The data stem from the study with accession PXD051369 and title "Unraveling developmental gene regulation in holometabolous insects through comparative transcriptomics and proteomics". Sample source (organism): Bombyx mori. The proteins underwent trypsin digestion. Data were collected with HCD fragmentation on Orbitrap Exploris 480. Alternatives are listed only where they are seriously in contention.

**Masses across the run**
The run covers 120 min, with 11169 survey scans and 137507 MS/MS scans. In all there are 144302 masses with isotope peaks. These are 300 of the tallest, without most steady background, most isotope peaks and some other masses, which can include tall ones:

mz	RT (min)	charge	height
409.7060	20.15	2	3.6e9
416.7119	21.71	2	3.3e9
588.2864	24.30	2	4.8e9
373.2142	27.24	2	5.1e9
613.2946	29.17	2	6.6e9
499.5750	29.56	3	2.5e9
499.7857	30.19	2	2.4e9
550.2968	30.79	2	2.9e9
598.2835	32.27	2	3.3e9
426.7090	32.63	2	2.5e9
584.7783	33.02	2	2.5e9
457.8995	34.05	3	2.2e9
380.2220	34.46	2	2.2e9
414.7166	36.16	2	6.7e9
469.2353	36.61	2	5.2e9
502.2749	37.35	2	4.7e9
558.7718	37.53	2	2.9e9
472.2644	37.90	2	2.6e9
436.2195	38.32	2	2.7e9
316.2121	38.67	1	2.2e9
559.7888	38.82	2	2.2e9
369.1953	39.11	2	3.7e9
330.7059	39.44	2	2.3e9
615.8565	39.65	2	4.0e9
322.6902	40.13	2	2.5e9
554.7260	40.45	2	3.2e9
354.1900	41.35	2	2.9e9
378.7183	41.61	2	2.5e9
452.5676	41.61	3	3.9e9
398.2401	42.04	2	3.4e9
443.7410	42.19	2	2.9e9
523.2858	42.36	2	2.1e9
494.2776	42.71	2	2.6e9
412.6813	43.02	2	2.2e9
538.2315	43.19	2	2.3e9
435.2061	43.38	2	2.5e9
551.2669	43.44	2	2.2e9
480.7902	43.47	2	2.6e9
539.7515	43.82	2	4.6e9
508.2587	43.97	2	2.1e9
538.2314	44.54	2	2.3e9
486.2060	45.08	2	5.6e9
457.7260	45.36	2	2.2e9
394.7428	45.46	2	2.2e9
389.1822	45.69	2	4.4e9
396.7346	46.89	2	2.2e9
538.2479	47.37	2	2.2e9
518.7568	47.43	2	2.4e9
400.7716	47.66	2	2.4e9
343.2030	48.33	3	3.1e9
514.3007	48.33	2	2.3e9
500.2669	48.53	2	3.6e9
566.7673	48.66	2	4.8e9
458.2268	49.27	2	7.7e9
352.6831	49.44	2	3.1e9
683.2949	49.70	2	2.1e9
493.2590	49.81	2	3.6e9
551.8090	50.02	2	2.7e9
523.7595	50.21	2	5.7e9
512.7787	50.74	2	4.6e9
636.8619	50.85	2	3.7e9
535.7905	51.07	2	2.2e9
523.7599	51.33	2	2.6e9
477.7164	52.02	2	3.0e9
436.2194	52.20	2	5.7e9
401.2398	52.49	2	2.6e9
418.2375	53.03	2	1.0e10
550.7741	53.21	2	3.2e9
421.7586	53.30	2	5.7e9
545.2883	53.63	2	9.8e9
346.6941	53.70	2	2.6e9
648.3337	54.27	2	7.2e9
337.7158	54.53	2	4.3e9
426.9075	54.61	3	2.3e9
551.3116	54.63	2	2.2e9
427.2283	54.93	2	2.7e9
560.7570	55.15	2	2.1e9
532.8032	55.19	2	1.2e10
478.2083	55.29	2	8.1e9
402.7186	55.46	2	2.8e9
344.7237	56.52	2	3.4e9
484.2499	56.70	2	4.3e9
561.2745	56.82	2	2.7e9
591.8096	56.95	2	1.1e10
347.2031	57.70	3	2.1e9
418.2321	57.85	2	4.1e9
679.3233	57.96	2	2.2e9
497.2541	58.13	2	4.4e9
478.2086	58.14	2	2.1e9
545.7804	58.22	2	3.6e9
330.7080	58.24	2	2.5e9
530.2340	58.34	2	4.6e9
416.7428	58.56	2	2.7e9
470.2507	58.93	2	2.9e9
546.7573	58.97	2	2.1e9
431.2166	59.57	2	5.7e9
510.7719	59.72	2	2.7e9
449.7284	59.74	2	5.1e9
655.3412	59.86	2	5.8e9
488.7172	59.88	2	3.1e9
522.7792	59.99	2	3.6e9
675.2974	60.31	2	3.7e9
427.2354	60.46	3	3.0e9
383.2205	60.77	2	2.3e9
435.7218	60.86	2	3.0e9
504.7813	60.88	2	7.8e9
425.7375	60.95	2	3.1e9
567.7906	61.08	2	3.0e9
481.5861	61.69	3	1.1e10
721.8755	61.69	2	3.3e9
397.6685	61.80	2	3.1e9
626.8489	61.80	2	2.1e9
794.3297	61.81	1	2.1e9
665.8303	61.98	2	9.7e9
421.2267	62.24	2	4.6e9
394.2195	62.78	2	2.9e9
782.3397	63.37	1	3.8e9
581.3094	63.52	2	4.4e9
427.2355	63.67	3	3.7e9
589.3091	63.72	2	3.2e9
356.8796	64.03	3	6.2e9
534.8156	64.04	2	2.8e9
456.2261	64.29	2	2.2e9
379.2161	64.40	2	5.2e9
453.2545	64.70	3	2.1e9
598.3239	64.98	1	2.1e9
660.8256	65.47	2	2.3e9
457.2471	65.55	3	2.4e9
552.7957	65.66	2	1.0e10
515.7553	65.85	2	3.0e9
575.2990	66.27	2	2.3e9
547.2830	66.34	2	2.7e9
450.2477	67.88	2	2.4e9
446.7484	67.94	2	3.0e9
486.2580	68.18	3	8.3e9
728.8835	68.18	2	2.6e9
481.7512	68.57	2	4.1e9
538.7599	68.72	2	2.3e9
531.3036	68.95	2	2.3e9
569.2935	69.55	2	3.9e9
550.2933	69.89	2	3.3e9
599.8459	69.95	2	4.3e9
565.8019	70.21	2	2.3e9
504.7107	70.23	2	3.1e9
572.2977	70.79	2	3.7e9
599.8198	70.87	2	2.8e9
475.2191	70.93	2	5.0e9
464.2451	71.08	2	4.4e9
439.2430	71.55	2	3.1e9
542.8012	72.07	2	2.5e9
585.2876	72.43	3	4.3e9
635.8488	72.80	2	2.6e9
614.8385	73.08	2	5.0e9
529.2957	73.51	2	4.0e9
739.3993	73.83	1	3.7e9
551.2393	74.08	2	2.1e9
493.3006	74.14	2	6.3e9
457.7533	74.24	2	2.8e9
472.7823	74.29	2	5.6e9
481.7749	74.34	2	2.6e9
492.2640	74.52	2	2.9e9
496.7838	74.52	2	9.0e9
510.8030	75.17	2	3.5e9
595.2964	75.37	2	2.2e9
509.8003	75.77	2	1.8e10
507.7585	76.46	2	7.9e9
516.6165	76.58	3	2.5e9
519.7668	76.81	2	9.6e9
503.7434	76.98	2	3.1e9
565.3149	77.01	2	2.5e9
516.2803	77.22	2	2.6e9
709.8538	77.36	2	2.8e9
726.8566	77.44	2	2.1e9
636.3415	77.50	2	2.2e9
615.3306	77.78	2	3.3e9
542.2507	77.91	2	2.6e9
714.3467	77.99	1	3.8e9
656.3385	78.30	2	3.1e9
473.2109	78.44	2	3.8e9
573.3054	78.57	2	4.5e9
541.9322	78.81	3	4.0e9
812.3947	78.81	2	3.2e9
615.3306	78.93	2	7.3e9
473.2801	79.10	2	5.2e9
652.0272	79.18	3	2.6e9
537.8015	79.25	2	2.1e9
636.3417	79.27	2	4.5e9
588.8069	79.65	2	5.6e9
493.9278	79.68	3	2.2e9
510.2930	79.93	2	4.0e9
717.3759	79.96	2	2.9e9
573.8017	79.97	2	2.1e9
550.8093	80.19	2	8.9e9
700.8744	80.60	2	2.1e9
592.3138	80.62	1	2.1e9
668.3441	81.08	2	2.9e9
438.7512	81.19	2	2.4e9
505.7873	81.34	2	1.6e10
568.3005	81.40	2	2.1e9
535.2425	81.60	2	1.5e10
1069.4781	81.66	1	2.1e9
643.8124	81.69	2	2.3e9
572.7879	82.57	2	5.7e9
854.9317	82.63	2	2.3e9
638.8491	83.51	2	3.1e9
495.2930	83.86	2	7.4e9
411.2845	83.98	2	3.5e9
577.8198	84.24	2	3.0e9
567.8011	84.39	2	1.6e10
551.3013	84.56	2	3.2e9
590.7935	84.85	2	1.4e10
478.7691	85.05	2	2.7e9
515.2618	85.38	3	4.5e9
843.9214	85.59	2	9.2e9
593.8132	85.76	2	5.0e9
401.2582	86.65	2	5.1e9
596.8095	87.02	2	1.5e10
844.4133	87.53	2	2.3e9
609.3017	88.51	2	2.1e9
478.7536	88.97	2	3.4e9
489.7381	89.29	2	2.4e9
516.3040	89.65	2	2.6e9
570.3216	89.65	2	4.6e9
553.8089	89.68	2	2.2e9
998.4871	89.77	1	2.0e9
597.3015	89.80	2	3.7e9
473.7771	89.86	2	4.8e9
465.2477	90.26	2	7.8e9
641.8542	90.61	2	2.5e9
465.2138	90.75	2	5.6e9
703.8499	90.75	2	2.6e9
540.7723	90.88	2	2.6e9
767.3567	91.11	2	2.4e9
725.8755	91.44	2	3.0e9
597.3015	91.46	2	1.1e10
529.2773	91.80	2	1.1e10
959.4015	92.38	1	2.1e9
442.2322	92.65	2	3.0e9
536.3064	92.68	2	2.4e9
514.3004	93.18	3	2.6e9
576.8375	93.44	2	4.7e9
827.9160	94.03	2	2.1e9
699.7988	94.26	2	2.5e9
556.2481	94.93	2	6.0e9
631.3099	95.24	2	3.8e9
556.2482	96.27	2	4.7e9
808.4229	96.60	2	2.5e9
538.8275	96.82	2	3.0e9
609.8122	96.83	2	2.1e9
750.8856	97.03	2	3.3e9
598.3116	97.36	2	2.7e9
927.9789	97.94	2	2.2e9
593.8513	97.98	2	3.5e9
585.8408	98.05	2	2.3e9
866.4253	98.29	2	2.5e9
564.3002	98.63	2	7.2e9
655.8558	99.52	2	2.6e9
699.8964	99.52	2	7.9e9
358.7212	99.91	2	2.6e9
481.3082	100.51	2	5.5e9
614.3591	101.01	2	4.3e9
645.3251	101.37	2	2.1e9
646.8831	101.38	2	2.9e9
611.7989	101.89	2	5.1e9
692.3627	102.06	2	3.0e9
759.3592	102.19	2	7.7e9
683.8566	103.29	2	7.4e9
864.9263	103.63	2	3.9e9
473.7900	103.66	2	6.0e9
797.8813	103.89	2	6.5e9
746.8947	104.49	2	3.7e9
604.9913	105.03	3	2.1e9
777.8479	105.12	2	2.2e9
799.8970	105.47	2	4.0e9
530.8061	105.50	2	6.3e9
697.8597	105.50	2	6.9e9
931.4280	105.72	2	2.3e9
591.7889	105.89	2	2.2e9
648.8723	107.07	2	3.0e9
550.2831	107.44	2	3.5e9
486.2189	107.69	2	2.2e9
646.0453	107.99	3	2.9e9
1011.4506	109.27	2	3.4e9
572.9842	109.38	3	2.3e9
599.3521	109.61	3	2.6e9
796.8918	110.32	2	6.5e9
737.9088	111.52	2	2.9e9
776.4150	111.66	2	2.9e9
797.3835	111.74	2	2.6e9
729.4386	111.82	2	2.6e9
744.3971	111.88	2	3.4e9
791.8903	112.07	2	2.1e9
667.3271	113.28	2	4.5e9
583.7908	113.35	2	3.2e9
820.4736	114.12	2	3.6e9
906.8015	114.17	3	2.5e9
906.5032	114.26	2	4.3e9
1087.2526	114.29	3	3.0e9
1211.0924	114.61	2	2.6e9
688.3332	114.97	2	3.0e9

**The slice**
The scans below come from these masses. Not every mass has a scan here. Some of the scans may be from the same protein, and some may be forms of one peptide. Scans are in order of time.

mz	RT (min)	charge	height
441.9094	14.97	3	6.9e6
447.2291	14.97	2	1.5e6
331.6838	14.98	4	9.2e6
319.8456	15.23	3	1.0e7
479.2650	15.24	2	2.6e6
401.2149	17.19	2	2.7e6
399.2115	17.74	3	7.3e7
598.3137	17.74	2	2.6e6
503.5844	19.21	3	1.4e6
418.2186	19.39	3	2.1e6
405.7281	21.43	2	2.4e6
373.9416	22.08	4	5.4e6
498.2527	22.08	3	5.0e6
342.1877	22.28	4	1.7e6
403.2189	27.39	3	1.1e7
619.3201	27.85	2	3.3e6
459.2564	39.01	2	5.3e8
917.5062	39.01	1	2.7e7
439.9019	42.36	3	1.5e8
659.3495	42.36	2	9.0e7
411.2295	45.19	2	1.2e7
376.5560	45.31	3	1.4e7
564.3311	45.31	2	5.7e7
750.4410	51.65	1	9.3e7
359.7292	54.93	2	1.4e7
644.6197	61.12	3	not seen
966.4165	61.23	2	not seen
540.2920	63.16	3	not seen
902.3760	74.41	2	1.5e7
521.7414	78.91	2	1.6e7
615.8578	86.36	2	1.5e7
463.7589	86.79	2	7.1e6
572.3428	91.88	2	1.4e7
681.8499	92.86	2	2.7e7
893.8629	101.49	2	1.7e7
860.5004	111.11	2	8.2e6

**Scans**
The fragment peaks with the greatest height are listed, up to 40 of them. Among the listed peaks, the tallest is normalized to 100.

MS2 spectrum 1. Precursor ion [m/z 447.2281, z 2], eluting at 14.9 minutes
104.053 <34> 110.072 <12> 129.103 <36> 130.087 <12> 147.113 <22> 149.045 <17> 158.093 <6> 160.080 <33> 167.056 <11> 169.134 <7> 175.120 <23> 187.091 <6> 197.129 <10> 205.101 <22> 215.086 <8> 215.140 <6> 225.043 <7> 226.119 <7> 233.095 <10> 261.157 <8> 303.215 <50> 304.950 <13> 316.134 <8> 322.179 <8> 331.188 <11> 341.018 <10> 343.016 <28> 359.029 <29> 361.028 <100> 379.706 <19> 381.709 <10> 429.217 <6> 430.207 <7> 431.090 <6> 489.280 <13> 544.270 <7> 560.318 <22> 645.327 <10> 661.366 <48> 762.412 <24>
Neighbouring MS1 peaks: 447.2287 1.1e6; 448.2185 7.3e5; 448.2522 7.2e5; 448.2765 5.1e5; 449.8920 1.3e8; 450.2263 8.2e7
Match: MTTAADKR
Posterior probability: 0.99
Protein: Stathmin (692907, A0A8R2C7C4)
Ions assigned: {"M immonium": 104.053, "y1-NH3": 158.093, "y1": 175.120, "a2": 205.101, "b2-H2O": 215.086, "b2": 233.095, "y2": 303.215, "b3-H2O": 316.134, "y6-H2O 2+": 322.179, "y6 2+": 331.188, "y7 2+": 381.709, "y4": 489.280, "y5": 560.318, "y6": 661.366, "y7": 762.412}

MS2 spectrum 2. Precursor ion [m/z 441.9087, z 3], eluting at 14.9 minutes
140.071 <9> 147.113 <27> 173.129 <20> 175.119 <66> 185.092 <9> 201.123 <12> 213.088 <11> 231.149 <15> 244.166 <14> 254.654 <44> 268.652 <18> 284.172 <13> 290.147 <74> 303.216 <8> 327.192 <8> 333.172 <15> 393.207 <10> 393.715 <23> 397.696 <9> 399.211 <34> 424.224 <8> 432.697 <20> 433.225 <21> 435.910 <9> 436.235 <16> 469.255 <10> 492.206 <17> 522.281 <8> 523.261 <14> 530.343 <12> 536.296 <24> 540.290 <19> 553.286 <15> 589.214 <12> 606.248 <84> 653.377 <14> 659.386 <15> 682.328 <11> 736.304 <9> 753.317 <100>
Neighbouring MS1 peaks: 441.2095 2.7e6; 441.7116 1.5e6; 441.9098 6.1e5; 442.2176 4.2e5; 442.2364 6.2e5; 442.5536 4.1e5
Match: LREHEEQVRK
Posterior probability: 0.99
Protein: Stathmin (692907, A0A8R2C7C4)
Ions assigned: {"y1": 147.113, "b4 2+": 268.652, "y2": 303.216, "b5 2+": 333.172, "b6 2+": 397.696, "parent-H2O 3+": 435.910, "parent-NH3 3+": 436.235, "y4": 530.343, "b4": 536.296, "y5": 659.386}

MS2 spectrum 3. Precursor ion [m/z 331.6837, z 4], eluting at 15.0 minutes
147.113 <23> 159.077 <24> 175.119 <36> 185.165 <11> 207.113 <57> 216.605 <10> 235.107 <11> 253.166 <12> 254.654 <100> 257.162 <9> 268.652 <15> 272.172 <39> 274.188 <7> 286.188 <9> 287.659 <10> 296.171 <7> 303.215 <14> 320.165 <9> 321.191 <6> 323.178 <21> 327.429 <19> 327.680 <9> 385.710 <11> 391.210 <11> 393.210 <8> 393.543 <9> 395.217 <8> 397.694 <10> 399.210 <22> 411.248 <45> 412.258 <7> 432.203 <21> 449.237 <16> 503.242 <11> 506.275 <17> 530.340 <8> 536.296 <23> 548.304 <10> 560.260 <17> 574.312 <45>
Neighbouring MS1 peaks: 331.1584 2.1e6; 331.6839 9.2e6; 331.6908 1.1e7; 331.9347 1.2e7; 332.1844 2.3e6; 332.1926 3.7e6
Same neutral mass as scan 2, in a different charge state and at about the same time. The peaks in common include that scan's b4, b4 2+, b6 2+, y1, y2 and y4.
Match: LREHEEQVRK
Posterior probability: 0.90
Protein: Stathmin (692907, A0A8R2C7C4)
Ions assigned: {"y1": 147.113, "b2-NH3": 253.166, "y4-NH3 2+": 257.162, "b4 2+": 268.652, "y2-NH3": 286.188, "y2": 303.215, "y5-H2O 2+": 321.191, "parent-NH3 4+": 327.429, "parent-NH3 4+ isotope": 327.680, "y6-H2O 2+": 385.710, "b9 3+": 393.210, "b9 3+ isotope": 393.543, "b6 2+": 397.694, "y4": 530.340, "b4": 536.296}

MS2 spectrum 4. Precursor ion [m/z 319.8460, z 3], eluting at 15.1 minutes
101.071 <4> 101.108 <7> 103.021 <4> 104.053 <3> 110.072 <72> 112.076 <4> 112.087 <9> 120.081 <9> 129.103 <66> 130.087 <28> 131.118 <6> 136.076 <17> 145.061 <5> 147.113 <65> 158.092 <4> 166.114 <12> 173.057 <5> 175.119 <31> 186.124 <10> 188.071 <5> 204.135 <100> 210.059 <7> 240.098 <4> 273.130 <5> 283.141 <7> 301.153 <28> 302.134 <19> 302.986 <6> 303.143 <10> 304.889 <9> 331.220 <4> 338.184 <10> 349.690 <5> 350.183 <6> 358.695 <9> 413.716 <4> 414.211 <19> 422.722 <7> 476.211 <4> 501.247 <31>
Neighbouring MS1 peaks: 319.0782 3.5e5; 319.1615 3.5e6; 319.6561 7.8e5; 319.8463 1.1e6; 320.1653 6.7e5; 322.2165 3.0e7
Match: LQQAADRR
Posterior probability: 0.90
Protein: Stathmin (692907, A0A8R2C7C4)
Ions assigned: {"Q immonium": 101.071, "R-NH3 immonium": 112.087, "y1-NH3": 158.092, "y2 2+": 166.114, "y1": 175.119, "y2": 331.220, "y6-H2O 2+": 349.690, "y6-NH3 2+": 350.183, "y6 2+": 358.695, "y7-H2O 2+": 413.716, "y7-NH3 2+": 414.211, "y7 2+": 422.722}

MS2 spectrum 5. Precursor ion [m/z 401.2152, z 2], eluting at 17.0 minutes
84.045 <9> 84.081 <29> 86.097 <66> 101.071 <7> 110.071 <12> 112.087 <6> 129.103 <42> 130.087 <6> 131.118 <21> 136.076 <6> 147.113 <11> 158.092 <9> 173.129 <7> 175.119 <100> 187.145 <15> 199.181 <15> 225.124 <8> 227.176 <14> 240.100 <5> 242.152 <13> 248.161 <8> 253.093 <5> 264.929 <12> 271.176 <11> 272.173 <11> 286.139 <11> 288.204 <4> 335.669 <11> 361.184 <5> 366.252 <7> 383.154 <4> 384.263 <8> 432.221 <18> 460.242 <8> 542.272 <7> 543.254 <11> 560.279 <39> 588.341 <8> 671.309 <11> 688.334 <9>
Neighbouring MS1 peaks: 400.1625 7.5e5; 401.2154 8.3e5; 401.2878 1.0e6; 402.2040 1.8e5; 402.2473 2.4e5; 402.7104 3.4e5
Match: LQQAADR
Posterior probability: 0.95
Protein: Stathmin (692907, A0A8R2C7C4)
Ions assigned: {"Q-NH3 immonium": 84.045, "L/I immonium": 86.097, "Q immonium": 101.071, "R-NH3 immonium": 112.087, "y1-NH3": 158.092, "y1": 175.119, "b2-NH3": 225.124, "b2": 242.152, "y6-H2O 2+": 335.669, "y3": 361.184, "y4": 432.221, "y5-H2O": 542.272, "y5-NH3": 543.254, "y5": 560.279, "y6-NH3": 671.309, "y6": 688.334}

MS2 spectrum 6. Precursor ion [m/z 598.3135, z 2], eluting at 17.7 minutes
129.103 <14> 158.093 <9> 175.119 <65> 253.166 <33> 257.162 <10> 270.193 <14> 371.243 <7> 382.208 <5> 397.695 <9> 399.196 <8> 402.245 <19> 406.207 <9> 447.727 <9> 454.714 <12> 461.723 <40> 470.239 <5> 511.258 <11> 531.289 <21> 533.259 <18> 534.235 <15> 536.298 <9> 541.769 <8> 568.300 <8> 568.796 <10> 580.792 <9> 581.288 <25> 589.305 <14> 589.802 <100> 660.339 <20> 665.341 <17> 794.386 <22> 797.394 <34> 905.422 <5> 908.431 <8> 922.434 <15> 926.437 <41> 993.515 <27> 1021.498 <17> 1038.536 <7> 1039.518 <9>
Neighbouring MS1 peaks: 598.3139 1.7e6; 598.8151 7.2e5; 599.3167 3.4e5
Relative to scan 2, the neutral mass is about 128.09 Da lighter. The peaks in common include that scan's b4 and b6 2+. Shifted by that mass: scan 2's y2 to 175.119 (y1 here), y4 to 402.245 (y3 here), y5 to 531.289 (y4 here).
Match: LREHEEQVR
Posterior probability: 0.99
Protein: Stathmin (692907, A0A8R2C7C4)
Ions assigned: {"y1-NH3": 158.093, "y1": 175.119, "b2-NH3": 253.166, "y2-NH3": 257.162, "b2": 270.193, "a3": 371.243, "b3-NH3": 382.208, "b6 2+": 397.695, "y6 2+": 399.196, "y3": 402.245, "y7-H2O 2+": 454.714, "b7 2+": 461.723, "b8 2+": 511.258, "y4": 531.289, "y8-NH3 2+": 533.259, "b4": 536.298, "y8 2+": 541.769, "parent-H2O 2+": 589.305, "parent-NH3 2+": 589.802, "y5": 660.339, "b5": 665.341, "b6": 794.386, "y6": 797.394, "b7-NH3": 905.422, "y7-H2O": 908.431, "b7": 922.434, "y7": 926.437, "a8": 993.515, "b8": 1021.498}

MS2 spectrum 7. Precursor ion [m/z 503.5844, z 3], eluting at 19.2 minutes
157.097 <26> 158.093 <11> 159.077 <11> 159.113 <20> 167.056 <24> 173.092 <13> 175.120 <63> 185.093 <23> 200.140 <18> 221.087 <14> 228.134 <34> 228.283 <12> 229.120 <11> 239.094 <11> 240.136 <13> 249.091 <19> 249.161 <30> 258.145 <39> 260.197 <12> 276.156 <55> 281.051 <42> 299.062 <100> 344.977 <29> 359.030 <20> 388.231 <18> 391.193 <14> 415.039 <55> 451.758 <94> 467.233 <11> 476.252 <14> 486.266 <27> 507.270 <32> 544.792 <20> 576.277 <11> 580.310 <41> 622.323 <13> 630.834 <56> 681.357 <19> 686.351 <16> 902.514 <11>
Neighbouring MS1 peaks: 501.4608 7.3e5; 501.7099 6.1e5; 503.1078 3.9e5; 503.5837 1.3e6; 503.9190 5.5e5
Match: M[+15.9949]TTAADKRDENLK
Posterior probability: 0.99
Protein: Stathmin (692907, A0A8R2C7C4)
Ions assigned: {"b2-CH4SO": 185.093, "b2": 249.091, "y2": 260.197, "y7 2+": 451.758, "y9 2+": 544.792, "y10 2+": 580.310, "y11-NH3 2+": 622.323, "y11 2+": 630.834, "y12 2+": 681.357, "y7": 902.514}

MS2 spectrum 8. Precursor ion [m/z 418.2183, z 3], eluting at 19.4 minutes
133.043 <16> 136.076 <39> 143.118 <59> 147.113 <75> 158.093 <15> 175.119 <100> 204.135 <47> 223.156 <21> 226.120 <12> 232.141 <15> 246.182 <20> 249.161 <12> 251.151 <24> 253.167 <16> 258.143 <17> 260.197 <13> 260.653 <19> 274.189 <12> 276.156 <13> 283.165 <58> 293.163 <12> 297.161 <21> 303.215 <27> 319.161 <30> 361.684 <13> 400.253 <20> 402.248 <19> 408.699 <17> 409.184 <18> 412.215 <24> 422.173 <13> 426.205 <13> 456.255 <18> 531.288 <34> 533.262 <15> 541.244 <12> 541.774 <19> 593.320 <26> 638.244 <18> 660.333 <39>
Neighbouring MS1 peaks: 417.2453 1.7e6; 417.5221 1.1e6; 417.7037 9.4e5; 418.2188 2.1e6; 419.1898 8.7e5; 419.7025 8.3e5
Match: [+57.0215]-LREHEEQVR
Posterior probability: 0.50
Competing matches: LREH[+57.0215]EEQVR (prob. 0.25); LRE[+57.0215]HEEQVR (prob. 0.10)
Too few site-determining ions to place the modification firmly.
Protein: Stathmin (692907, A0A8R2C7C4)
Ions assigned (top candidate): {"a1": 143.118, "y1-NH3": 158.093, "y1": 175.119, "y2": 274.189, "b4 2+": 297.161, "b5 2+": 361.684, "y3": 402.248, "parent-H2O 3+": 412.215, "b6 2+": 426.205, "b3": 456.255, "y4": 531.288, "y8-NH3 2+": 533.262, "y8 2+": 541.774, "b4": 593.320, "y5": 660.333}

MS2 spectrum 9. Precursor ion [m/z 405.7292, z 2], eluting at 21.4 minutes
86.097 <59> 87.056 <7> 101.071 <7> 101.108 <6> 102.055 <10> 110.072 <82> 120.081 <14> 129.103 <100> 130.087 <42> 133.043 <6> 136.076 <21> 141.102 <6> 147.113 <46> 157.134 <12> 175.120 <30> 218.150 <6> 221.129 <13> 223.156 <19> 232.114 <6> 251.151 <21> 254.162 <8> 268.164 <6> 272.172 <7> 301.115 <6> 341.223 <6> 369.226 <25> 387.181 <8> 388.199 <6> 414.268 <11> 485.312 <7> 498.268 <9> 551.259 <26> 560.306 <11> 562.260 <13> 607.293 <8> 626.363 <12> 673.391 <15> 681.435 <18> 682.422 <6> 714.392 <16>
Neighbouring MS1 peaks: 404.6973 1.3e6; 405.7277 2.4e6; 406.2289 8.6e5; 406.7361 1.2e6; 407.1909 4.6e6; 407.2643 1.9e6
Match: HLEGNIK
Posterior probability: 0.80
Protein: GBP (101744356, A0A172QP84), if the peptide is right
Ions assigned: {"L/I immonium": 86.097, "N immonium": 87.056, "K immonium": 101.108, "E immonium": 102.055, "H immonium": 110.072, "y1-H2O": 129.103, "y1-NH3": 130.087, "y1": 147.113, "a2": 223.156, "b2": 251.151, "internal EGN": 301.115, "b5": 551.259, "y5": 560.306, "y6": 673.391}

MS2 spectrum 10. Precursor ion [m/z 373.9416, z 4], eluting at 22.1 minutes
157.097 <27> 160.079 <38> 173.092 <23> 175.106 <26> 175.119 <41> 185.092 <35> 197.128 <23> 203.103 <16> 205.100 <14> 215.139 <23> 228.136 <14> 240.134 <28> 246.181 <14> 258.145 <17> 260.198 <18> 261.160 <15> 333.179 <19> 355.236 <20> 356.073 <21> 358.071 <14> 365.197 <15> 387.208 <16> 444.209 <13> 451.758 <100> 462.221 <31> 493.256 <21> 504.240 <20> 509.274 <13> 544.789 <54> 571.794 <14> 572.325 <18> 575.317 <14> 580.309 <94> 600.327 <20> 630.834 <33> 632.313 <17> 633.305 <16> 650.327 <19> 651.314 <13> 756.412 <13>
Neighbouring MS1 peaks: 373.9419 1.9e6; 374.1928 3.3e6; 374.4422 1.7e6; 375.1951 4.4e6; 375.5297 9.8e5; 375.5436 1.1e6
Compared with scan 7, this peptide measures about 15.99 Da lighter. The peaks in common include scan 7's y2, y7 2+, y9 2+, y10 2+ and y11 2+.
Match: MTTAADKRDENLK
Posterior probability: 0.99
Protein: Stathmin (692907, A0A8R2C7C4)
Ions assigned: {"a2": 205.100, "y2": 260.198, "y10 3+": 387.208, "y7 2+": 451.758, "y8 2+": 509.274, "y9 2+": 544.789, "y10-NH3 2+": 571.794, "y10 2+": 580.309, "y11 2+": 630.834}

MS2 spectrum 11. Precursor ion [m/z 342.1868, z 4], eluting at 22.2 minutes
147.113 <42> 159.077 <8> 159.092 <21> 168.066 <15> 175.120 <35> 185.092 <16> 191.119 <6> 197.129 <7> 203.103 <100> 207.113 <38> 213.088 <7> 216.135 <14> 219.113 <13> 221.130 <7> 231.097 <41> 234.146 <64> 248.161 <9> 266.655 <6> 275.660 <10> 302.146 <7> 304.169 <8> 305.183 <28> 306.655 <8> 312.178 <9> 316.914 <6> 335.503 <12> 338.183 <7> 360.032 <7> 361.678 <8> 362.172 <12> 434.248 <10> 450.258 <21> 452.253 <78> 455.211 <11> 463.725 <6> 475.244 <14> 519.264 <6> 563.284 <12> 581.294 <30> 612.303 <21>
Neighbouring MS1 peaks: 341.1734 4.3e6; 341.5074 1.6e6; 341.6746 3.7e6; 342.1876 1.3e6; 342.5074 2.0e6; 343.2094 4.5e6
Match: unknown

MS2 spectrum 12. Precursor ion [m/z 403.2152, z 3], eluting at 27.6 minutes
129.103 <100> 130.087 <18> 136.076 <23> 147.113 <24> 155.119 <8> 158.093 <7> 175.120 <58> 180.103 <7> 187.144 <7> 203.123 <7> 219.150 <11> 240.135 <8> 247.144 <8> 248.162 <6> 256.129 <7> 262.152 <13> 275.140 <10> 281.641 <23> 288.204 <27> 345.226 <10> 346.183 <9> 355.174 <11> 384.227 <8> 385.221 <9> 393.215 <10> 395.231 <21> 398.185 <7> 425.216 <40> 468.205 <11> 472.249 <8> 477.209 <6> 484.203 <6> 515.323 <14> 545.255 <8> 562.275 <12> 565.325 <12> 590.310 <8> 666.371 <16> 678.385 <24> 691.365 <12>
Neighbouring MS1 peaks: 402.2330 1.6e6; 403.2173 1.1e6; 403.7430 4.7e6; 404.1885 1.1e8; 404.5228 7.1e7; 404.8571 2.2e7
Match: VFTGHTGPVHR
Posterior probability: 0.55
Protein: U3 small nucleolar RNA-associated protein 15 homolog (A0A8R1WJ50), if the peptide is right
Ions assigned: {"y1-NH3": 158.093, "y1": 175.120, "a2": 219.150, "b2": 247.144, "internal TGP": 256.129, "y7-H2O 2+": 393.215, "y9-H2O 2+": 472.249, "y5": 565.325, "y6": 666.371}

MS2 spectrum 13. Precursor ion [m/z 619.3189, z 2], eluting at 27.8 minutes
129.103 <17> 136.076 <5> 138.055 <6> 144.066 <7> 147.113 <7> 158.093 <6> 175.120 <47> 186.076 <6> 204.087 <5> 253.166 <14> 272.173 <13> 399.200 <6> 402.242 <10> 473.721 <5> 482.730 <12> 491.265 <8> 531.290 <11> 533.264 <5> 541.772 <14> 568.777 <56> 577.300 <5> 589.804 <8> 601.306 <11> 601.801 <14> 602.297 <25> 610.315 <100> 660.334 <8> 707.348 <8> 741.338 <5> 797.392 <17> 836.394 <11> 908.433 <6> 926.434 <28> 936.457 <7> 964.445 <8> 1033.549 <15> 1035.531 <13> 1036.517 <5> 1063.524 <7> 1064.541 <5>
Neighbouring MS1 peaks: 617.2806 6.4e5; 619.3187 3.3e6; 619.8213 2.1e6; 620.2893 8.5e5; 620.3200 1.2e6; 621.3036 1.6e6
Against scan 6, this peptide measures about 42.01 Da heavier. The peaks in common include that scan's y1, y3, y4, y5, y6, y6 2+, y7 and y8 2+. Moved by the same mass, divided by the ion's charge: scan 6's b5 to 707.348, b6 to 836.394, b7 to 964.445, b7 2+ to 482.730, b8 to 1063.524.
Match: [+42.0106]-LREHEEQVR
Posterior probability: 0.80
Protein: Stathmin (692907, A0A8R2C7C4), if the peptide is right
Ions assigned: {"y1-NH3": 158.093, "y1": 175.120, "y6 2+": 399.200, "y3": 402.242, "b7-H2O 2+": 473.721, "b7 2+": 482.730, "y4": 531.290, "y8-NH3 2+": 533.264, "y8 2+": 541.772, "parent-H2O 2+": 610.315, "y5": 660.334, "b5": 707.348, "y6": 797.392, "b6": 836.394, "y7-H2O": 908.433, "y7": 926.434, "a7": 936.457, "b7": 964.445, "a8": 1035.531, "b8": 1063.524}

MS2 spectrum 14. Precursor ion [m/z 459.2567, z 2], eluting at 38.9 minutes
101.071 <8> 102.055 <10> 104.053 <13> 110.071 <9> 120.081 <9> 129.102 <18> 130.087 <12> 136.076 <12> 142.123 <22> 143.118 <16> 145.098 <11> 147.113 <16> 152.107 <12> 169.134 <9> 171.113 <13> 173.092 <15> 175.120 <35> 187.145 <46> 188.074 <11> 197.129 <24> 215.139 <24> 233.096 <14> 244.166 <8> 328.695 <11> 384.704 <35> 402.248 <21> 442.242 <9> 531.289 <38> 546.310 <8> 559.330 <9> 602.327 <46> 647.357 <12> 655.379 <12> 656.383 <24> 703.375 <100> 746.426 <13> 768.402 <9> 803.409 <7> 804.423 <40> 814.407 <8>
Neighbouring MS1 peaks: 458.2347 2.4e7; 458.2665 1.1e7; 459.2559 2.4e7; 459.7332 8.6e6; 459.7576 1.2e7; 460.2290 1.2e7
Match: LTTAELNR
Posterior probability: 0.99
Protein: Stathmin (692907, A0A8R2C7C4)
Ions assigned: {"E immonium": 102.055, "internal TA-CO": 145.098, "internal TA": 173.092, "y1": 175.120, "a2": 187.145, "b2-H2O": 197.129, "b2": 215.139, "y3": 402.248, "y4": 531.289, "y5": 602.327, "y6": 703.375, "y7": 804.423}

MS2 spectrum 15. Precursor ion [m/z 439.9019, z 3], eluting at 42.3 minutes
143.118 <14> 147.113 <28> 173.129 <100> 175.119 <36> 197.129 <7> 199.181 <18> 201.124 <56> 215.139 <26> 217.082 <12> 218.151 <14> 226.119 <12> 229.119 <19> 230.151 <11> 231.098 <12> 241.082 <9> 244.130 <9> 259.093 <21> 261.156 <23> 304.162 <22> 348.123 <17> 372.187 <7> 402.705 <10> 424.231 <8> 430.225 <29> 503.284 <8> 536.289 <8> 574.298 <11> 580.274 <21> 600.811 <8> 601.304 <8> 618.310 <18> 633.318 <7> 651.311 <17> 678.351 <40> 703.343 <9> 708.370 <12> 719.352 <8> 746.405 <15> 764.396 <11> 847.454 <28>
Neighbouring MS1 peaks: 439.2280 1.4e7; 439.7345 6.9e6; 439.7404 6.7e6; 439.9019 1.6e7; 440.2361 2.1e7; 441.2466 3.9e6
Match: VEEITKDIENK
Posterior probability: 0.99
Protein: Stathmin (692907, A0A8R2C7C4)
Ions assigned: {"y1": 147.113, "a2": 201.124, "b2": 229.119, "y2-NH3": 244.130, "y2": 261.156, "y3-H2O": 372.187, "y7 2+": 424.231, "y4": 503.284, "y9-H2O 2+": 536.289, "y10-H2O 2+": 600.811, "y10-NH3 2+": 601.304, "y5": 618.310, "y6": 746.405, "y7": 847.454}

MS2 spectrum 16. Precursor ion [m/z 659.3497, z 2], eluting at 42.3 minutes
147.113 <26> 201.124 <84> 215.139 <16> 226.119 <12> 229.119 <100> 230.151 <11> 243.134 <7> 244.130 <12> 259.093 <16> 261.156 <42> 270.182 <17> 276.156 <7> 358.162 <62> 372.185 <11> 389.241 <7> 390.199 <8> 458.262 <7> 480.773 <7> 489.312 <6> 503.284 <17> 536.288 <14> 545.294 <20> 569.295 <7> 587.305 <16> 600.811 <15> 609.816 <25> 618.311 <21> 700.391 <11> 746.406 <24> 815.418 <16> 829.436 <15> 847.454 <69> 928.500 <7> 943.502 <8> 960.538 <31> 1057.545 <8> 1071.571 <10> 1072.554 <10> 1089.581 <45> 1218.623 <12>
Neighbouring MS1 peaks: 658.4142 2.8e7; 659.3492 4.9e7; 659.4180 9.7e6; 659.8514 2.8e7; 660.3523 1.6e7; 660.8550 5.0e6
Same neutral mass as scan 15, at another charge and at about the same time. The peaks in common include that scan's b2, y1, y2, y4, y5, y6 and y7.
Match: VEEITKDIENK
Posterior probability: 0.99
Protein: Stathmin (692907, A0A8R2C7C4)
Ions assigned: {"y1": 147.113, "a2": 201.124, "internal IT": 215.139, "b2": 229.119, "internal TK": 230.151, "internal EI": 243.134, "y2-NH3": 244.130, "internal EE": 259.093, "y2": 261.156, "b3": 358.162, "y3-H2O": 372.185, "y3": 390.199, "internal ITKD": 458.262, "y8 2+": 480.773, "y4": 503.284, "y9-H2O 2+": 536.288, "y9 2+": 545.294, "y10-H2O 2+": 600.811, "y10 2+": 609.816, "y5": 618.311, "b6": 700.391, "y6": 746.406, "b7": 815.418, "y7-H2O": 829.436, "y7": 847.454, "b8": 928.500, "y8": 960.538, "b9": 1057.545, "y9-H2O": 1071.571, "y9-NH3": 1072.554, "y9": 1089.581, "y10": 1218.623}

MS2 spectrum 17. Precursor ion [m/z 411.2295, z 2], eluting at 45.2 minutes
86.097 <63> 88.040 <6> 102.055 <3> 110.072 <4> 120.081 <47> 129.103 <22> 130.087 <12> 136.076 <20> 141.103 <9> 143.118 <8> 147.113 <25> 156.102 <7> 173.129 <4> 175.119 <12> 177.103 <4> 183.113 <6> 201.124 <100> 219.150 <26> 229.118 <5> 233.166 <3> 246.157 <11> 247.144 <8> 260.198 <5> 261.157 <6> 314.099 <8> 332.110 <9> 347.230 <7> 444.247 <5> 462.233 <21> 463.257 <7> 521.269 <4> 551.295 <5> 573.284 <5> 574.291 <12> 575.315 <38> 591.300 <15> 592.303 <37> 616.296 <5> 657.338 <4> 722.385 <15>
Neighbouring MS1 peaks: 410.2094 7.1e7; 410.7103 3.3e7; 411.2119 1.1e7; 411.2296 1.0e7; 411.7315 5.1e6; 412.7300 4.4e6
Match: VFISEAR
Posterior probability: 0.95
Protein: GBP (101744356, A0A172QP84)
Ions assigned: {"L/I immonium": 86.097, "E immonium": 102.055, "F immonium": 120.081, "y1": 175.119, "a2": 219.150, "y2": 246.157, "b2": 247.144, "y4": 462.233, "y5": 575.315, "y6": 722.385}

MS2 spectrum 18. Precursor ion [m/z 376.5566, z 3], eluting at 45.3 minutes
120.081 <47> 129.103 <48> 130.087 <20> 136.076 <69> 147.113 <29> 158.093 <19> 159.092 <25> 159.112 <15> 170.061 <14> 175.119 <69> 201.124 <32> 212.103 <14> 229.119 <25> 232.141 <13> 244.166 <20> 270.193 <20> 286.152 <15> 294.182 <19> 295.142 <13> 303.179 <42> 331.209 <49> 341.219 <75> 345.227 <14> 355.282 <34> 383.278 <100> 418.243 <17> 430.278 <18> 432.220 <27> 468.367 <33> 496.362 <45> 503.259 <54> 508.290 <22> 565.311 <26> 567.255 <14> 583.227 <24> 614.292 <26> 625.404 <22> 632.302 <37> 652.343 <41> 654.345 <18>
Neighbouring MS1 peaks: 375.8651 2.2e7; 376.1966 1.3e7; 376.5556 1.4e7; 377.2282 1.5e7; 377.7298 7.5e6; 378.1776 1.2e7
Match: RLLIEAEQR
Posterior probability: 0.99
Protein: Stathmin (692907, A0A8R2C7C4)
Ions assigned: {"y1-NH3": 158.093, "y1": 175.119, "b2": 270.193, "y2-NH3": 286.152, "y2": 303.179, "a3": 355.282, "b3": 383.278, "y3": 432.220, "a4": 468.367, "b4": 496.362, "y4": 503.259, "y5-H2O": 614.292, "b5": 625.404, "y5": 632.302}

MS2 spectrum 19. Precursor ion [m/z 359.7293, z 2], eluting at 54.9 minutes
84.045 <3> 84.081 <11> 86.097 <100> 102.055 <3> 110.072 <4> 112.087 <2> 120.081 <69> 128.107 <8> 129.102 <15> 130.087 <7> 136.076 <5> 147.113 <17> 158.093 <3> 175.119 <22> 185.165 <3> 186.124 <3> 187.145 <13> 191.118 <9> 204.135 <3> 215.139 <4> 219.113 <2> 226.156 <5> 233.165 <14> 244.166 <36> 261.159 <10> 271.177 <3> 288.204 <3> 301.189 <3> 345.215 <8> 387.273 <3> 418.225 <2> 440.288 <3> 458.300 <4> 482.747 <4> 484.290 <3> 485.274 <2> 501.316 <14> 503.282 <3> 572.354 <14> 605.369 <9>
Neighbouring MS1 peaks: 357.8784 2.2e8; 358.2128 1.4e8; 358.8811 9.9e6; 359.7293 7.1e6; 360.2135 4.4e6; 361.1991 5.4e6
Match: no peptide assigned

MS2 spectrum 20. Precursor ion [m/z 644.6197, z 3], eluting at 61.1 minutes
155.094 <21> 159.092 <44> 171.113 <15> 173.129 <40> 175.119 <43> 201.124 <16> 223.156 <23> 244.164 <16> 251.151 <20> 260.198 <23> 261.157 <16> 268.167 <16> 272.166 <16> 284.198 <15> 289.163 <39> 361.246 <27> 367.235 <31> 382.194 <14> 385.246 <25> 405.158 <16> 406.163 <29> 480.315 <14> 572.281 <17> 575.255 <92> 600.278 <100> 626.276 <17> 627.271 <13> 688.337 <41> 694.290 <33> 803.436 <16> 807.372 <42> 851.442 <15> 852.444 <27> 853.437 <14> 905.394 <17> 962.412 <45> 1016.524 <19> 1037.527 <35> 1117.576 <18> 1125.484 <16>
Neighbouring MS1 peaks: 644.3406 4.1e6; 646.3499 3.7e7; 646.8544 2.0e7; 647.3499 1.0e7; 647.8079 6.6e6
Match: KC[+57.0215]EEFIYGGC[+57.0215]LGNDNR
Posterior probability: 0.99
Protein: Chymotrypsin inhibitor fb (CI-fb, Q5MBP2)
Ions assigned: {"y1": 175.119, "y2": 289.163, "internal EEF": 406.163, "y5": 575.255, "y6": 688.337, "b5": 694.290, "b6": 807.372, "y8": 905.394, "y9": 962.412, "y10": 1125.484}

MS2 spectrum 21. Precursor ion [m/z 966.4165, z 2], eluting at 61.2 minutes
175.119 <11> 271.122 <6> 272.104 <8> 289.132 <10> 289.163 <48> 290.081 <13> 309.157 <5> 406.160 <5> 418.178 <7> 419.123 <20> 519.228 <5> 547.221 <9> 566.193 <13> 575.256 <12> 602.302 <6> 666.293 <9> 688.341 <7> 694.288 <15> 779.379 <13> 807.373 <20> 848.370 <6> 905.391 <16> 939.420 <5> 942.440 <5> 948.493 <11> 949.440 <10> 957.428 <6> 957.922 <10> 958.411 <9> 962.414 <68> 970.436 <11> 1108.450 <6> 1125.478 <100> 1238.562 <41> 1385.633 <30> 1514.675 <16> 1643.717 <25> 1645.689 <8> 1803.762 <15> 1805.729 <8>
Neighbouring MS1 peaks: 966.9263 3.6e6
Same neutral mass as scan 20, at another charge and at about the same time. Shared peaks include that scan's b6, y1, y2, y5, y6, y8, y9 and y10.
Match: KC[+57.0215]EEFIYGGC[+57.0215]LGNDNR
Posterior probability: 0.90
Protein: Chymotrypsin inhibitor fb (CI-fb, Q5MBP2)
Ions assigned: {"y1": 175.119, "b2-H2O": 271.122, "b2-NH3": 272.104, "b2": 289.132, "y2": 289.163, "internal C[+57.0215]E": 290.081, "internal EEF": 406.160, "b3": 418.178, "internal C[+57.0215]EE": 419.123, "a4": 519.228, "b4": 547.221, "internal C[+57.0215]EEF": 566.193, "y5": 575.256, "a5": 666.293, "y6": 688.341, "b5": 694.288, "a6": 779.379, "b6": 807.373, "y7": 848.370, "y8": 905.391, "a7": 942.440, "parent-H2O 2+": 957.428, "parent-H2O 2+ isotope": 957.922, "y9": 962.414, "b7": 970.436, "y10-NH3": 1108.450, "y10": 1125.478, "y11": 1238.562, "y12": 1385.633, "y13": 1514.675, "y14": 1643.717, "y15": 1803.762}

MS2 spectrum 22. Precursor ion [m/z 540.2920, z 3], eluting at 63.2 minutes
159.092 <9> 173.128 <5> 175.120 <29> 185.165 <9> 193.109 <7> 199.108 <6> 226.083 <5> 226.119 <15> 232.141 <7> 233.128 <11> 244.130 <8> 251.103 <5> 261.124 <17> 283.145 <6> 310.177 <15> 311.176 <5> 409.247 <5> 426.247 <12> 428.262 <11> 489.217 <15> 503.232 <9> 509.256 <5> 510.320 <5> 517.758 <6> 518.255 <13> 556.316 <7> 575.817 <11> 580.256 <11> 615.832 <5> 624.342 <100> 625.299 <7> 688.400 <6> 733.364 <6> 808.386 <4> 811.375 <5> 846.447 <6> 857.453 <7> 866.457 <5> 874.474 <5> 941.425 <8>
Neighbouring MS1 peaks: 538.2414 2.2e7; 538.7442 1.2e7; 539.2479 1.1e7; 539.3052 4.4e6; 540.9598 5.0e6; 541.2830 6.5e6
Match: no confident match

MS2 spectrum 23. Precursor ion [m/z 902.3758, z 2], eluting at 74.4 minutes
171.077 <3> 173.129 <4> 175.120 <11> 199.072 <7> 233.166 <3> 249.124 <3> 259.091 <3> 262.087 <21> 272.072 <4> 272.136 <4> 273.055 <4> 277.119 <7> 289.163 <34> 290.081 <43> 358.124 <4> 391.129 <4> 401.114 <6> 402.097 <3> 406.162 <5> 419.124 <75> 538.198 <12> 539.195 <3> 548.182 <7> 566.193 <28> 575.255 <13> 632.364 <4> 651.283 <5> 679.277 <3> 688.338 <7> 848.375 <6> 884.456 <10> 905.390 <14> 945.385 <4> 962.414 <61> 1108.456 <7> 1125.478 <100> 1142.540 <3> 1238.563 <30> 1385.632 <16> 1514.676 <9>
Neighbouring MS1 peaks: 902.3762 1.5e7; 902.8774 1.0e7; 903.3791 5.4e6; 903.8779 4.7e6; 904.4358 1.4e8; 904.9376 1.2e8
Relative to scan 21, this peptide measures about 128.08 Da lighter. The peaks in common include that scan's y6, y7, y8, y9, y10, y11, y12 and y13. Shifted by that mass: scan 21's b5 to 566.193 (b4 here), b6 to 679.277 (b5 here).
Match: C[+57.0215]EEFIYGGC[+57.0215]LGNDNR
Posterior probability: 0.99
Protein: Chymotrypsin inhibitor fb (CI-fb, Q5MBP2)
Ions assigned: {"y1": 175.120, "internal EF-CO": 249.124, "a2": 262.087, "b2-H2O": 272.072, "y2-NH3": 272.136, "internal EF": 277.119, "y2": 289.163, "b2": 290.081, "a3": 391.129, "b3-H2O": 401.114, "internal EEF": 406.162, "b3": 419.124, "a4": 538.198, "b4-H2O": 548.182, "b4": 566.193, "y5": 575.255, "a5": 651.283, "b5": 679.277, "y6": 688.338, "y7": 848.375, "y8": 905.390, "y9-NH3": 945.385, "y9": 962.414, "y10-NH3": 1108.456, "y10": 1125.478, "y11": 1238.563, "y12": 1385.632, "y13": 1514.676}

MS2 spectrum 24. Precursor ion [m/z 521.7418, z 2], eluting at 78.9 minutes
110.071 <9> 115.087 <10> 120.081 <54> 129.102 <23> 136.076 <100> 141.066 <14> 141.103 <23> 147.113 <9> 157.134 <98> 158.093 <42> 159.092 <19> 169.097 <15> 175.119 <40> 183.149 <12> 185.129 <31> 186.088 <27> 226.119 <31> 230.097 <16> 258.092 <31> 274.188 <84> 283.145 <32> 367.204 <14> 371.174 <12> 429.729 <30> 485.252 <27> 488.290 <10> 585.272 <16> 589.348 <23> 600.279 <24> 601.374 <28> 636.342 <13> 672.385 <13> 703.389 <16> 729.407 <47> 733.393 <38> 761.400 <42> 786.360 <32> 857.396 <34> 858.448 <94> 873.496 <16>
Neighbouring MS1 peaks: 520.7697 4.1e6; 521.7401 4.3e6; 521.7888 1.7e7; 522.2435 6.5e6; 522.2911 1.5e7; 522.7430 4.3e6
Match: NAAWDYFR
Posterior probability: 0.99
Protein: GBP (101744356, A0A172QP84)
Ions assigned: {"F immonium": 120.081, "Y immonium": 136.076, "a2": 158.093, "W immonium": 159.092, "y1": 175.119, "b2": 186.088, "y3": 485.252, "y4": 600.279, "y5": 786.360, "y6": 857.396}

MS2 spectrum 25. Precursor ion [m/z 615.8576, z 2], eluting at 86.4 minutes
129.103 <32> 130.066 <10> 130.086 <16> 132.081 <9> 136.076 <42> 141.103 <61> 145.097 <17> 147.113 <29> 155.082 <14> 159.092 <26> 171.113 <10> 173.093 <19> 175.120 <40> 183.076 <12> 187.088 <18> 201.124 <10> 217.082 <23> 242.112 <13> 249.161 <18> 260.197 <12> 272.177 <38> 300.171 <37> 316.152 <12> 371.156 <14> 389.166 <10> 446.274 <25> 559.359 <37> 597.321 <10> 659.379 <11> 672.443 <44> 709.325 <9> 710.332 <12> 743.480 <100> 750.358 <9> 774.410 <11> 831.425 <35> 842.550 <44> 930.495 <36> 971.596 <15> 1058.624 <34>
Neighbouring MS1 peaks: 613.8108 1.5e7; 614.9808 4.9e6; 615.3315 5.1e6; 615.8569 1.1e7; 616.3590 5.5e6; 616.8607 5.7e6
Match: ATSEVALISAIR
Posterior probability: 0.99
Protein: GBP (101744356, A0A172QP84)
Ions assigned: {"a2": 145.097, "b2-H2O": 155.082, "internal VA": 171.113, "b2": 173.093, "y1": 175.120, "internal IS": 201.124, "internal SE": 217.082, "b3-H2O": 242.112, "internal SEV": 316.152, "b4-H2O": 371.156, "b4": 389.166, "y4": 446.274, "y5": 559.359, "y6": 672.443, "y7": 743.480, "y8": 842.550, "y9": 971.596, "y10": 1058.624}

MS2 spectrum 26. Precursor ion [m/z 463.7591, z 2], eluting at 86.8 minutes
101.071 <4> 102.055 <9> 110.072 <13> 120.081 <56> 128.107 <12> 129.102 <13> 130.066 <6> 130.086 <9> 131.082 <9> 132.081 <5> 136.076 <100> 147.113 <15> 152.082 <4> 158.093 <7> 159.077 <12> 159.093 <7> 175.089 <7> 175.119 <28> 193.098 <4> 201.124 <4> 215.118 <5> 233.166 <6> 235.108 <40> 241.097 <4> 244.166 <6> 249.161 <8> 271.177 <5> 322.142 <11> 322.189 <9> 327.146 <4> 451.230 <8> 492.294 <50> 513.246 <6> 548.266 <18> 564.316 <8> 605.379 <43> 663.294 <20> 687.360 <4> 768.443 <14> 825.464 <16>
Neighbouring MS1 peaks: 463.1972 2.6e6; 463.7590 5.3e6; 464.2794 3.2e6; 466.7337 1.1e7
Match: TGYLGFLR
Posterior probability: 0.99
Protein: DMAP1-binding domain-containing protein (A0A8R2LYI8)
Ions assigned: {"F immonium": 120.081, "a2": 131.082, "Y immonium": 136.076, "y1-NH3": 158.093, "b2": 159.077, "y1": 175.119, "y2-NH3": 271.177, "b3": 322.142, "y4": 492.294, "y5": 605.379, "y6": 768.443, "y7": 825.464}

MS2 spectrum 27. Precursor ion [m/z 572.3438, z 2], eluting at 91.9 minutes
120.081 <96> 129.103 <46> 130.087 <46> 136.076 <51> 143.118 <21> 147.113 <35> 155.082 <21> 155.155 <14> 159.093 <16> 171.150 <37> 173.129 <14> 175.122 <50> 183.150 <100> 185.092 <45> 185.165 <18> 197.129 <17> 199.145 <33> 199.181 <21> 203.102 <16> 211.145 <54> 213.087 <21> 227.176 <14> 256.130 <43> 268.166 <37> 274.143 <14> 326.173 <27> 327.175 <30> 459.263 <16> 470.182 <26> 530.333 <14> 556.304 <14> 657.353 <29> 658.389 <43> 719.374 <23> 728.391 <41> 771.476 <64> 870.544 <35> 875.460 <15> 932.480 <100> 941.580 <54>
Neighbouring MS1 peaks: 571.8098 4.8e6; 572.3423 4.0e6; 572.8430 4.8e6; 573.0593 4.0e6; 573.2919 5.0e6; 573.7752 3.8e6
Match: TTAVIQELLR
Posterior probability: 0.99
Protein: U3 small nucleolar RNA-associated protein 15 homolog (A0A8R1WJ50)
Ions assigned: {"y1": 175.122, "b2-H2O": 185.092, "b2": 203.102, "b3-H2O": 256.130, "b3": 274.143, "y4": 530.333, "y5": 658.389, "y6": 771.476, "y7": 870.544, "y8": 941.580}

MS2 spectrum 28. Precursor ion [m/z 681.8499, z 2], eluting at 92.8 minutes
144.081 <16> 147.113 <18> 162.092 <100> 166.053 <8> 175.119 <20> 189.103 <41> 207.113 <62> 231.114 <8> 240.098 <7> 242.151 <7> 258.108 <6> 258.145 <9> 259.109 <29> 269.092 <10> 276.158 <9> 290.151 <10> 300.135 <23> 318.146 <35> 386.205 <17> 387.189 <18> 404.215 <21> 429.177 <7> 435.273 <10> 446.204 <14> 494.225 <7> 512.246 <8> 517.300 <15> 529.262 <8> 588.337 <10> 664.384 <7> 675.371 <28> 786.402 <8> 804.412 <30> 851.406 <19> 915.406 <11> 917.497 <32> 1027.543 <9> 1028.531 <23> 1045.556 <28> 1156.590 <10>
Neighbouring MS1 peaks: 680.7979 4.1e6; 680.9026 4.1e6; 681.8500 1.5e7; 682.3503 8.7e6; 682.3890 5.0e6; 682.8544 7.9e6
Match: [+42.0106]-FQQLESAIQEK
Posterior probability: 0.85
Protein: Stathmin (692907, A0A8R2C7C4)
Ions assigned: {"y1": 147.113, "a1": 162.092, "internal QE-H2O": 240.098, "internal QL": 242.151, "internal QE": 258.108, "y2-H2O": 258.145, "y2": 276.158, "a2": 290.151, "b2-H2O": 300.135, "b2": 318.146, "y3-H2O": 386.205, "y3-NH3": 387.189, "y3": 404.215, "b3-NH3": 429.177, "b3": 446.204, "y4": 517.300, "y5": 588.337, "y6": 675.371, "y7-H2O": 786.402, "y7": 804.412, "y8": 917.497, "y9-H2O": 1027.543, "y9-NH3": 1028.531, "y9": 1045.556, "y10-NH3": 1156.590}

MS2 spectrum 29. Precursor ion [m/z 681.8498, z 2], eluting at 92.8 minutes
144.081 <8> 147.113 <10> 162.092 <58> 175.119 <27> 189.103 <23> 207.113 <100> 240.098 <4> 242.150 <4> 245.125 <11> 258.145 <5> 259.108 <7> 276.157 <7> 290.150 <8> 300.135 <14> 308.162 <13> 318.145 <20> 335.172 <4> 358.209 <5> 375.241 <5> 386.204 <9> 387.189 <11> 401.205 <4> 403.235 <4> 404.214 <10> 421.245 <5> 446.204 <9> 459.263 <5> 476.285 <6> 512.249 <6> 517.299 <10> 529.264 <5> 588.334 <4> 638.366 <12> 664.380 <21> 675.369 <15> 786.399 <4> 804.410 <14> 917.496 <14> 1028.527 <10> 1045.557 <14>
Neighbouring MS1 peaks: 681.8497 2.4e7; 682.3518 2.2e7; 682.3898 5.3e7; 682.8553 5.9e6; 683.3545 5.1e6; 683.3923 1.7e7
Same precursor as scan 28 and at about the same time. The peaks in common include that scan's y2, y3, y4, y5, y6, y7, y8 and y9.
Match: [+42.0106]-FQQLESAIQEK
Posterior probability: 0.85
Protein: Stathmin (692907, A0A8R2C7C4)
Ions assigned: {"y1": 147.113, "a1": 162.092, "internal QL": 242.150, "y2-H2O": 258.145, "y2": 276.157, "a2": 290.150, "b2-H2O": 300.135, "b2": 318.145, "y3-H2O": 386.204, "y3-NH3": 387.189, "internal LESA": 401.205, "y3": 404.214, "b3": 446.204, "y4": 517.299, "y5": 588.334, "y6": 675.369, "y7-H2O": 786.399, "y7": 804.410, "y8": 917.496, "y9-NH3": 1028.527, "y9": 1045.557}

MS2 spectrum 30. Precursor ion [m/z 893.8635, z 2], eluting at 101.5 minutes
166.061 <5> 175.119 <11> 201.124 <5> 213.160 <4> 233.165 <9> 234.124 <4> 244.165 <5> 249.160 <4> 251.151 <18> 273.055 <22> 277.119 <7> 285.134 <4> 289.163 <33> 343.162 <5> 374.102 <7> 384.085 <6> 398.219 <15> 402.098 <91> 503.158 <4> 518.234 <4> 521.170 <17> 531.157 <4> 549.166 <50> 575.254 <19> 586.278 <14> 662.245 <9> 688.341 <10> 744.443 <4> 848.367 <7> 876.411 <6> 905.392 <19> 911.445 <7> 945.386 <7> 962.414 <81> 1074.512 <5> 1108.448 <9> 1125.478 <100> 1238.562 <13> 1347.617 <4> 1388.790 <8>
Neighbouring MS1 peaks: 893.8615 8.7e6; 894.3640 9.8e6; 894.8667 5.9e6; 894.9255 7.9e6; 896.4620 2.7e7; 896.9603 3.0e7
Relative to scan 23, this peptide measures about 17.02 Da lighter. Shared peaks include that scan's y2, y5, y6, y7, y8, y9, y10 and y11. Moved by the same mass: that scan's b2 to 273.055, b3 to 402.098, b4 to 549.166, b5 to 662.245.
Match: C[+39.9949]EEFIYGGC[+57.0215]LGNDNR
Posterior probability: 0.75
Protein: Chymotrypsin inhibitor fb (CI-fb, Q5MBP2), if the peptide is right
Ions assigned: {"y1": 175.119, "b2": 273.055, "internal EF": 277.119, "y2": 289.163, "a3": 374.102, "b3-H2O": 384.085, "b3": 402.098, "y4": 518.234, "a4": 521.170, "b4-H2O": 531.157, "b4": 549.166, "y5": 575.254, "b5": 662.245, "y6": 688.341, "y7": 848.367, "y8": 905.392, "y9-NH3": 945.386, "y9": 962.414, "y10-NH3": 1108.448, "y10": 1125.478, "y11": 1238.562}

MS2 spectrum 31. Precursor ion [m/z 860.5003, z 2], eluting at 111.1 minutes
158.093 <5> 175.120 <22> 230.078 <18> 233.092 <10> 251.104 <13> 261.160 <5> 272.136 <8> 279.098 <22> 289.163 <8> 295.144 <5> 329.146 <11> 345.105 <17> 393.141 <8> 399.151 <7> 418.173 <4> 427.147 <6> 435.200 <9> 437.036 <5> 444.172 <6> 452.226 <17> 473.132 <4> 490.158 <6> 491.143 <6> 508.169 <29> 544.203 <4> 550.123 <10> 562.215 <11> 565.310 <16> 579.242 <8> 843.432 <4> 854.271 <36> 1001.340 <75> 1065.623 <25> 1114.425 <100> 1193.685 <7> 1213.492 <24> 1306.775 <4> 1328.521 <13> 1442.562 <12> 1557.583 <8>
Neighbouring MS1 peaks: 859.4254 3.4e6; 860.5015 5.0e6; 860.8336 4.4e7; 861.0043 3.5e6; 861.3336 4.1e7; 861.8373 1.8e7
Match: AIGTALQPLNPLWAVR
Posterior probability: 0.85
Protein: 1-acylglycerol-3-phosphate O-acyltransferase ABHD5 (A0A8R1WN14)
Ions assigned: {"y1-NH3": 158.093, "y1": 175.120, "y9": 1065.623, "y10": 1193.685, "y11": 1306.775}

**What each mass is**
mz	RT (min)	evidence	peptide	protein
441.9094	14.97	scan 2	LREHEEQVRK	Stathmin (A0A8R2C7C4)
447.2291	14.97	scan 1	MTTAADKR	Stathmin (A0A8R2C7C4)
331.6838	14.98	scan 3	LREHEEQVRK	Stathmin (A0A8R2C7C4)
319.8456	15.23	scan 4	LQQAADRR	Stathmin (A0A8R2C7C4)
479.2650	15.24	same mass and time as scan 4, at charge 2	LQQAADRR	Stathmin (A0A8R2C7C4)
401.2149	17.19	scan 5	LQQAADR	Stathmin (A0A8R2C7C4)
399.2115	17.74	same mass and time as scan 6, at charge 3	LREHEEQVR	Stathmin (A0A8R2C7C4)
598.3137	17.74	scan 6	LREHEEQVR	Stathmin (A0A8R2C7C4)
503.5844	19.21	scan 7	M[+15.9949]TTAADKRDENLK	Stathmin (A0A8R2C7C4)
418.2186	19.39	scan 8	[+57.0215]-LREHEEQVR (site uncertain)	Stathmin (A0A8R2C7C4)
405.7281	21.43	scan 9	HLEGNIK (uncertain)	GBP (A0A172QP84), if the peptide is right
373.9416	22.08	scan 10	MTTAADKRDENLK	Stathmin (A0A8R2C7C4)
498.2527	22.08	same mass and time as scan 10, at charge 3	MTTAADKRDENLK	Stathmin (A0A8R2C7C4)
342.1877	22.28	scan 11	no label	-
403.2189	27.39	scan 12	VFTGHTGPVHR (uncertain)	U3 small nucleolar RNA-associated protein 15 homolog (A0A8R1WJ50), if the peptide is right
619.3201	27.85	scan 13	[+42.0106]-LREHEEQVR (uncertain)	Stathmin (A0A8R2C7C4), if the peptide is right
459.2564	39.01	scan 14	LTTAELNR	Stathmin (A0A8R2C7C4)
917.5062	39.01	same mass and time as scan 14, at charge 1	LTTAELNR	Stathmin (A0A8R2C7C4)
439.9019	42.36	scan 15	VEEITKDIENK	Stathmin (A0A8R2C7C4)
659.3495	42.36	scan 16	VEEITKDIENK	Stathmin (A0A8R2C7C4)
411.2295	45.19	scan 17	VFISEAR	GBP (A0A172QP84)
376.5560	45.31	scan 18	RLLIEAEQR	Stathmin (A0A8R2C7C4)
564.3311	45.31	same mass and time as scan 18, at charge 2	RLLIEAEQR	Stathmin (A0A8R2C7C4)
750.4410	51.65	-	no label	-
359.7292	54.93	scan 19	no label	-
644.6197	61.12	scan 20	KC[+57.0215]EEFIYGGC[+57.0215]LGNDNR	CI-fb
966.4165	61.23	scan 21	KC[+57.0215]EEFIYGGC[+57.0215]LGNDNR	CI-fb
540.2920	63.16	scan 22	no label	-
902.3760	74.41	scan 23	C[+57.0215]EEFIYGGC[+57.0215]LGNDNR	CI-fb
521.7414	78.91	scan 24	NAAWDYFR	GBP (A0A172QP84)
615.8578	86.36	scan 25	ATSEVALISAIR	GBP (A0A172QP84)
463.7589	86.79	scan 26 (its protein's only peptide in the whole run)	TGYLGFLR	DMAP1-binding domain-containing protein (A0A8R2LYI8) (rests on one peptide)
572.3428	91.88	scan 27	TTAVIQELLR	U3 small nucleolar RNA-associated protein 15 homolog (A0A8R1WJ50)
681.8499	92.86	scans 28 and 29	[+42.0106]-FQQLESAIQEK	Stathmin (A0A8R2C7C4)
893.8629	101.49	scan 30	C[+39.9949]EEFIYGGC[+57.0215]LGNDNR (uncertain)	CI-fb, if the peptide is right
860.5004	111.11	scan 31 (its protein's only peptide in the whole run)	AIGTALQPLNPLWAVR	1-acylglycerol-3-phosphate O-acyltransferase ABHD5 (A0A8R1WN14) (rests on one peptide)

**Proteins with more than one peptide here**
- Scans 1, 2, 3, 4, 5, 6, 7, 8, 10, 14, 15, 16, 18, 28 and 29: 10 peptides of Stathmin (692907, A0A8R2C7C4). These scans cover residues 196-208, 214-223, 232-258 and 279-297 of its 335 residues. Scan 13 may belong here too.
- Scans 17, 24 and 25: 3 peptides of GBP (101744356, A0A172QP84). These scans cover residues 327-338, 502-508 and 721-728 of its 770 residues. Scan 9 may belong here too.
- Scans 20, 21 and 23: 2 peptides of Chymotrypsin inhibitor fb (CI-fb, Q5MBP2). These scans cover residues 57-72 of its 85 residues. Scan 30 may belong here too.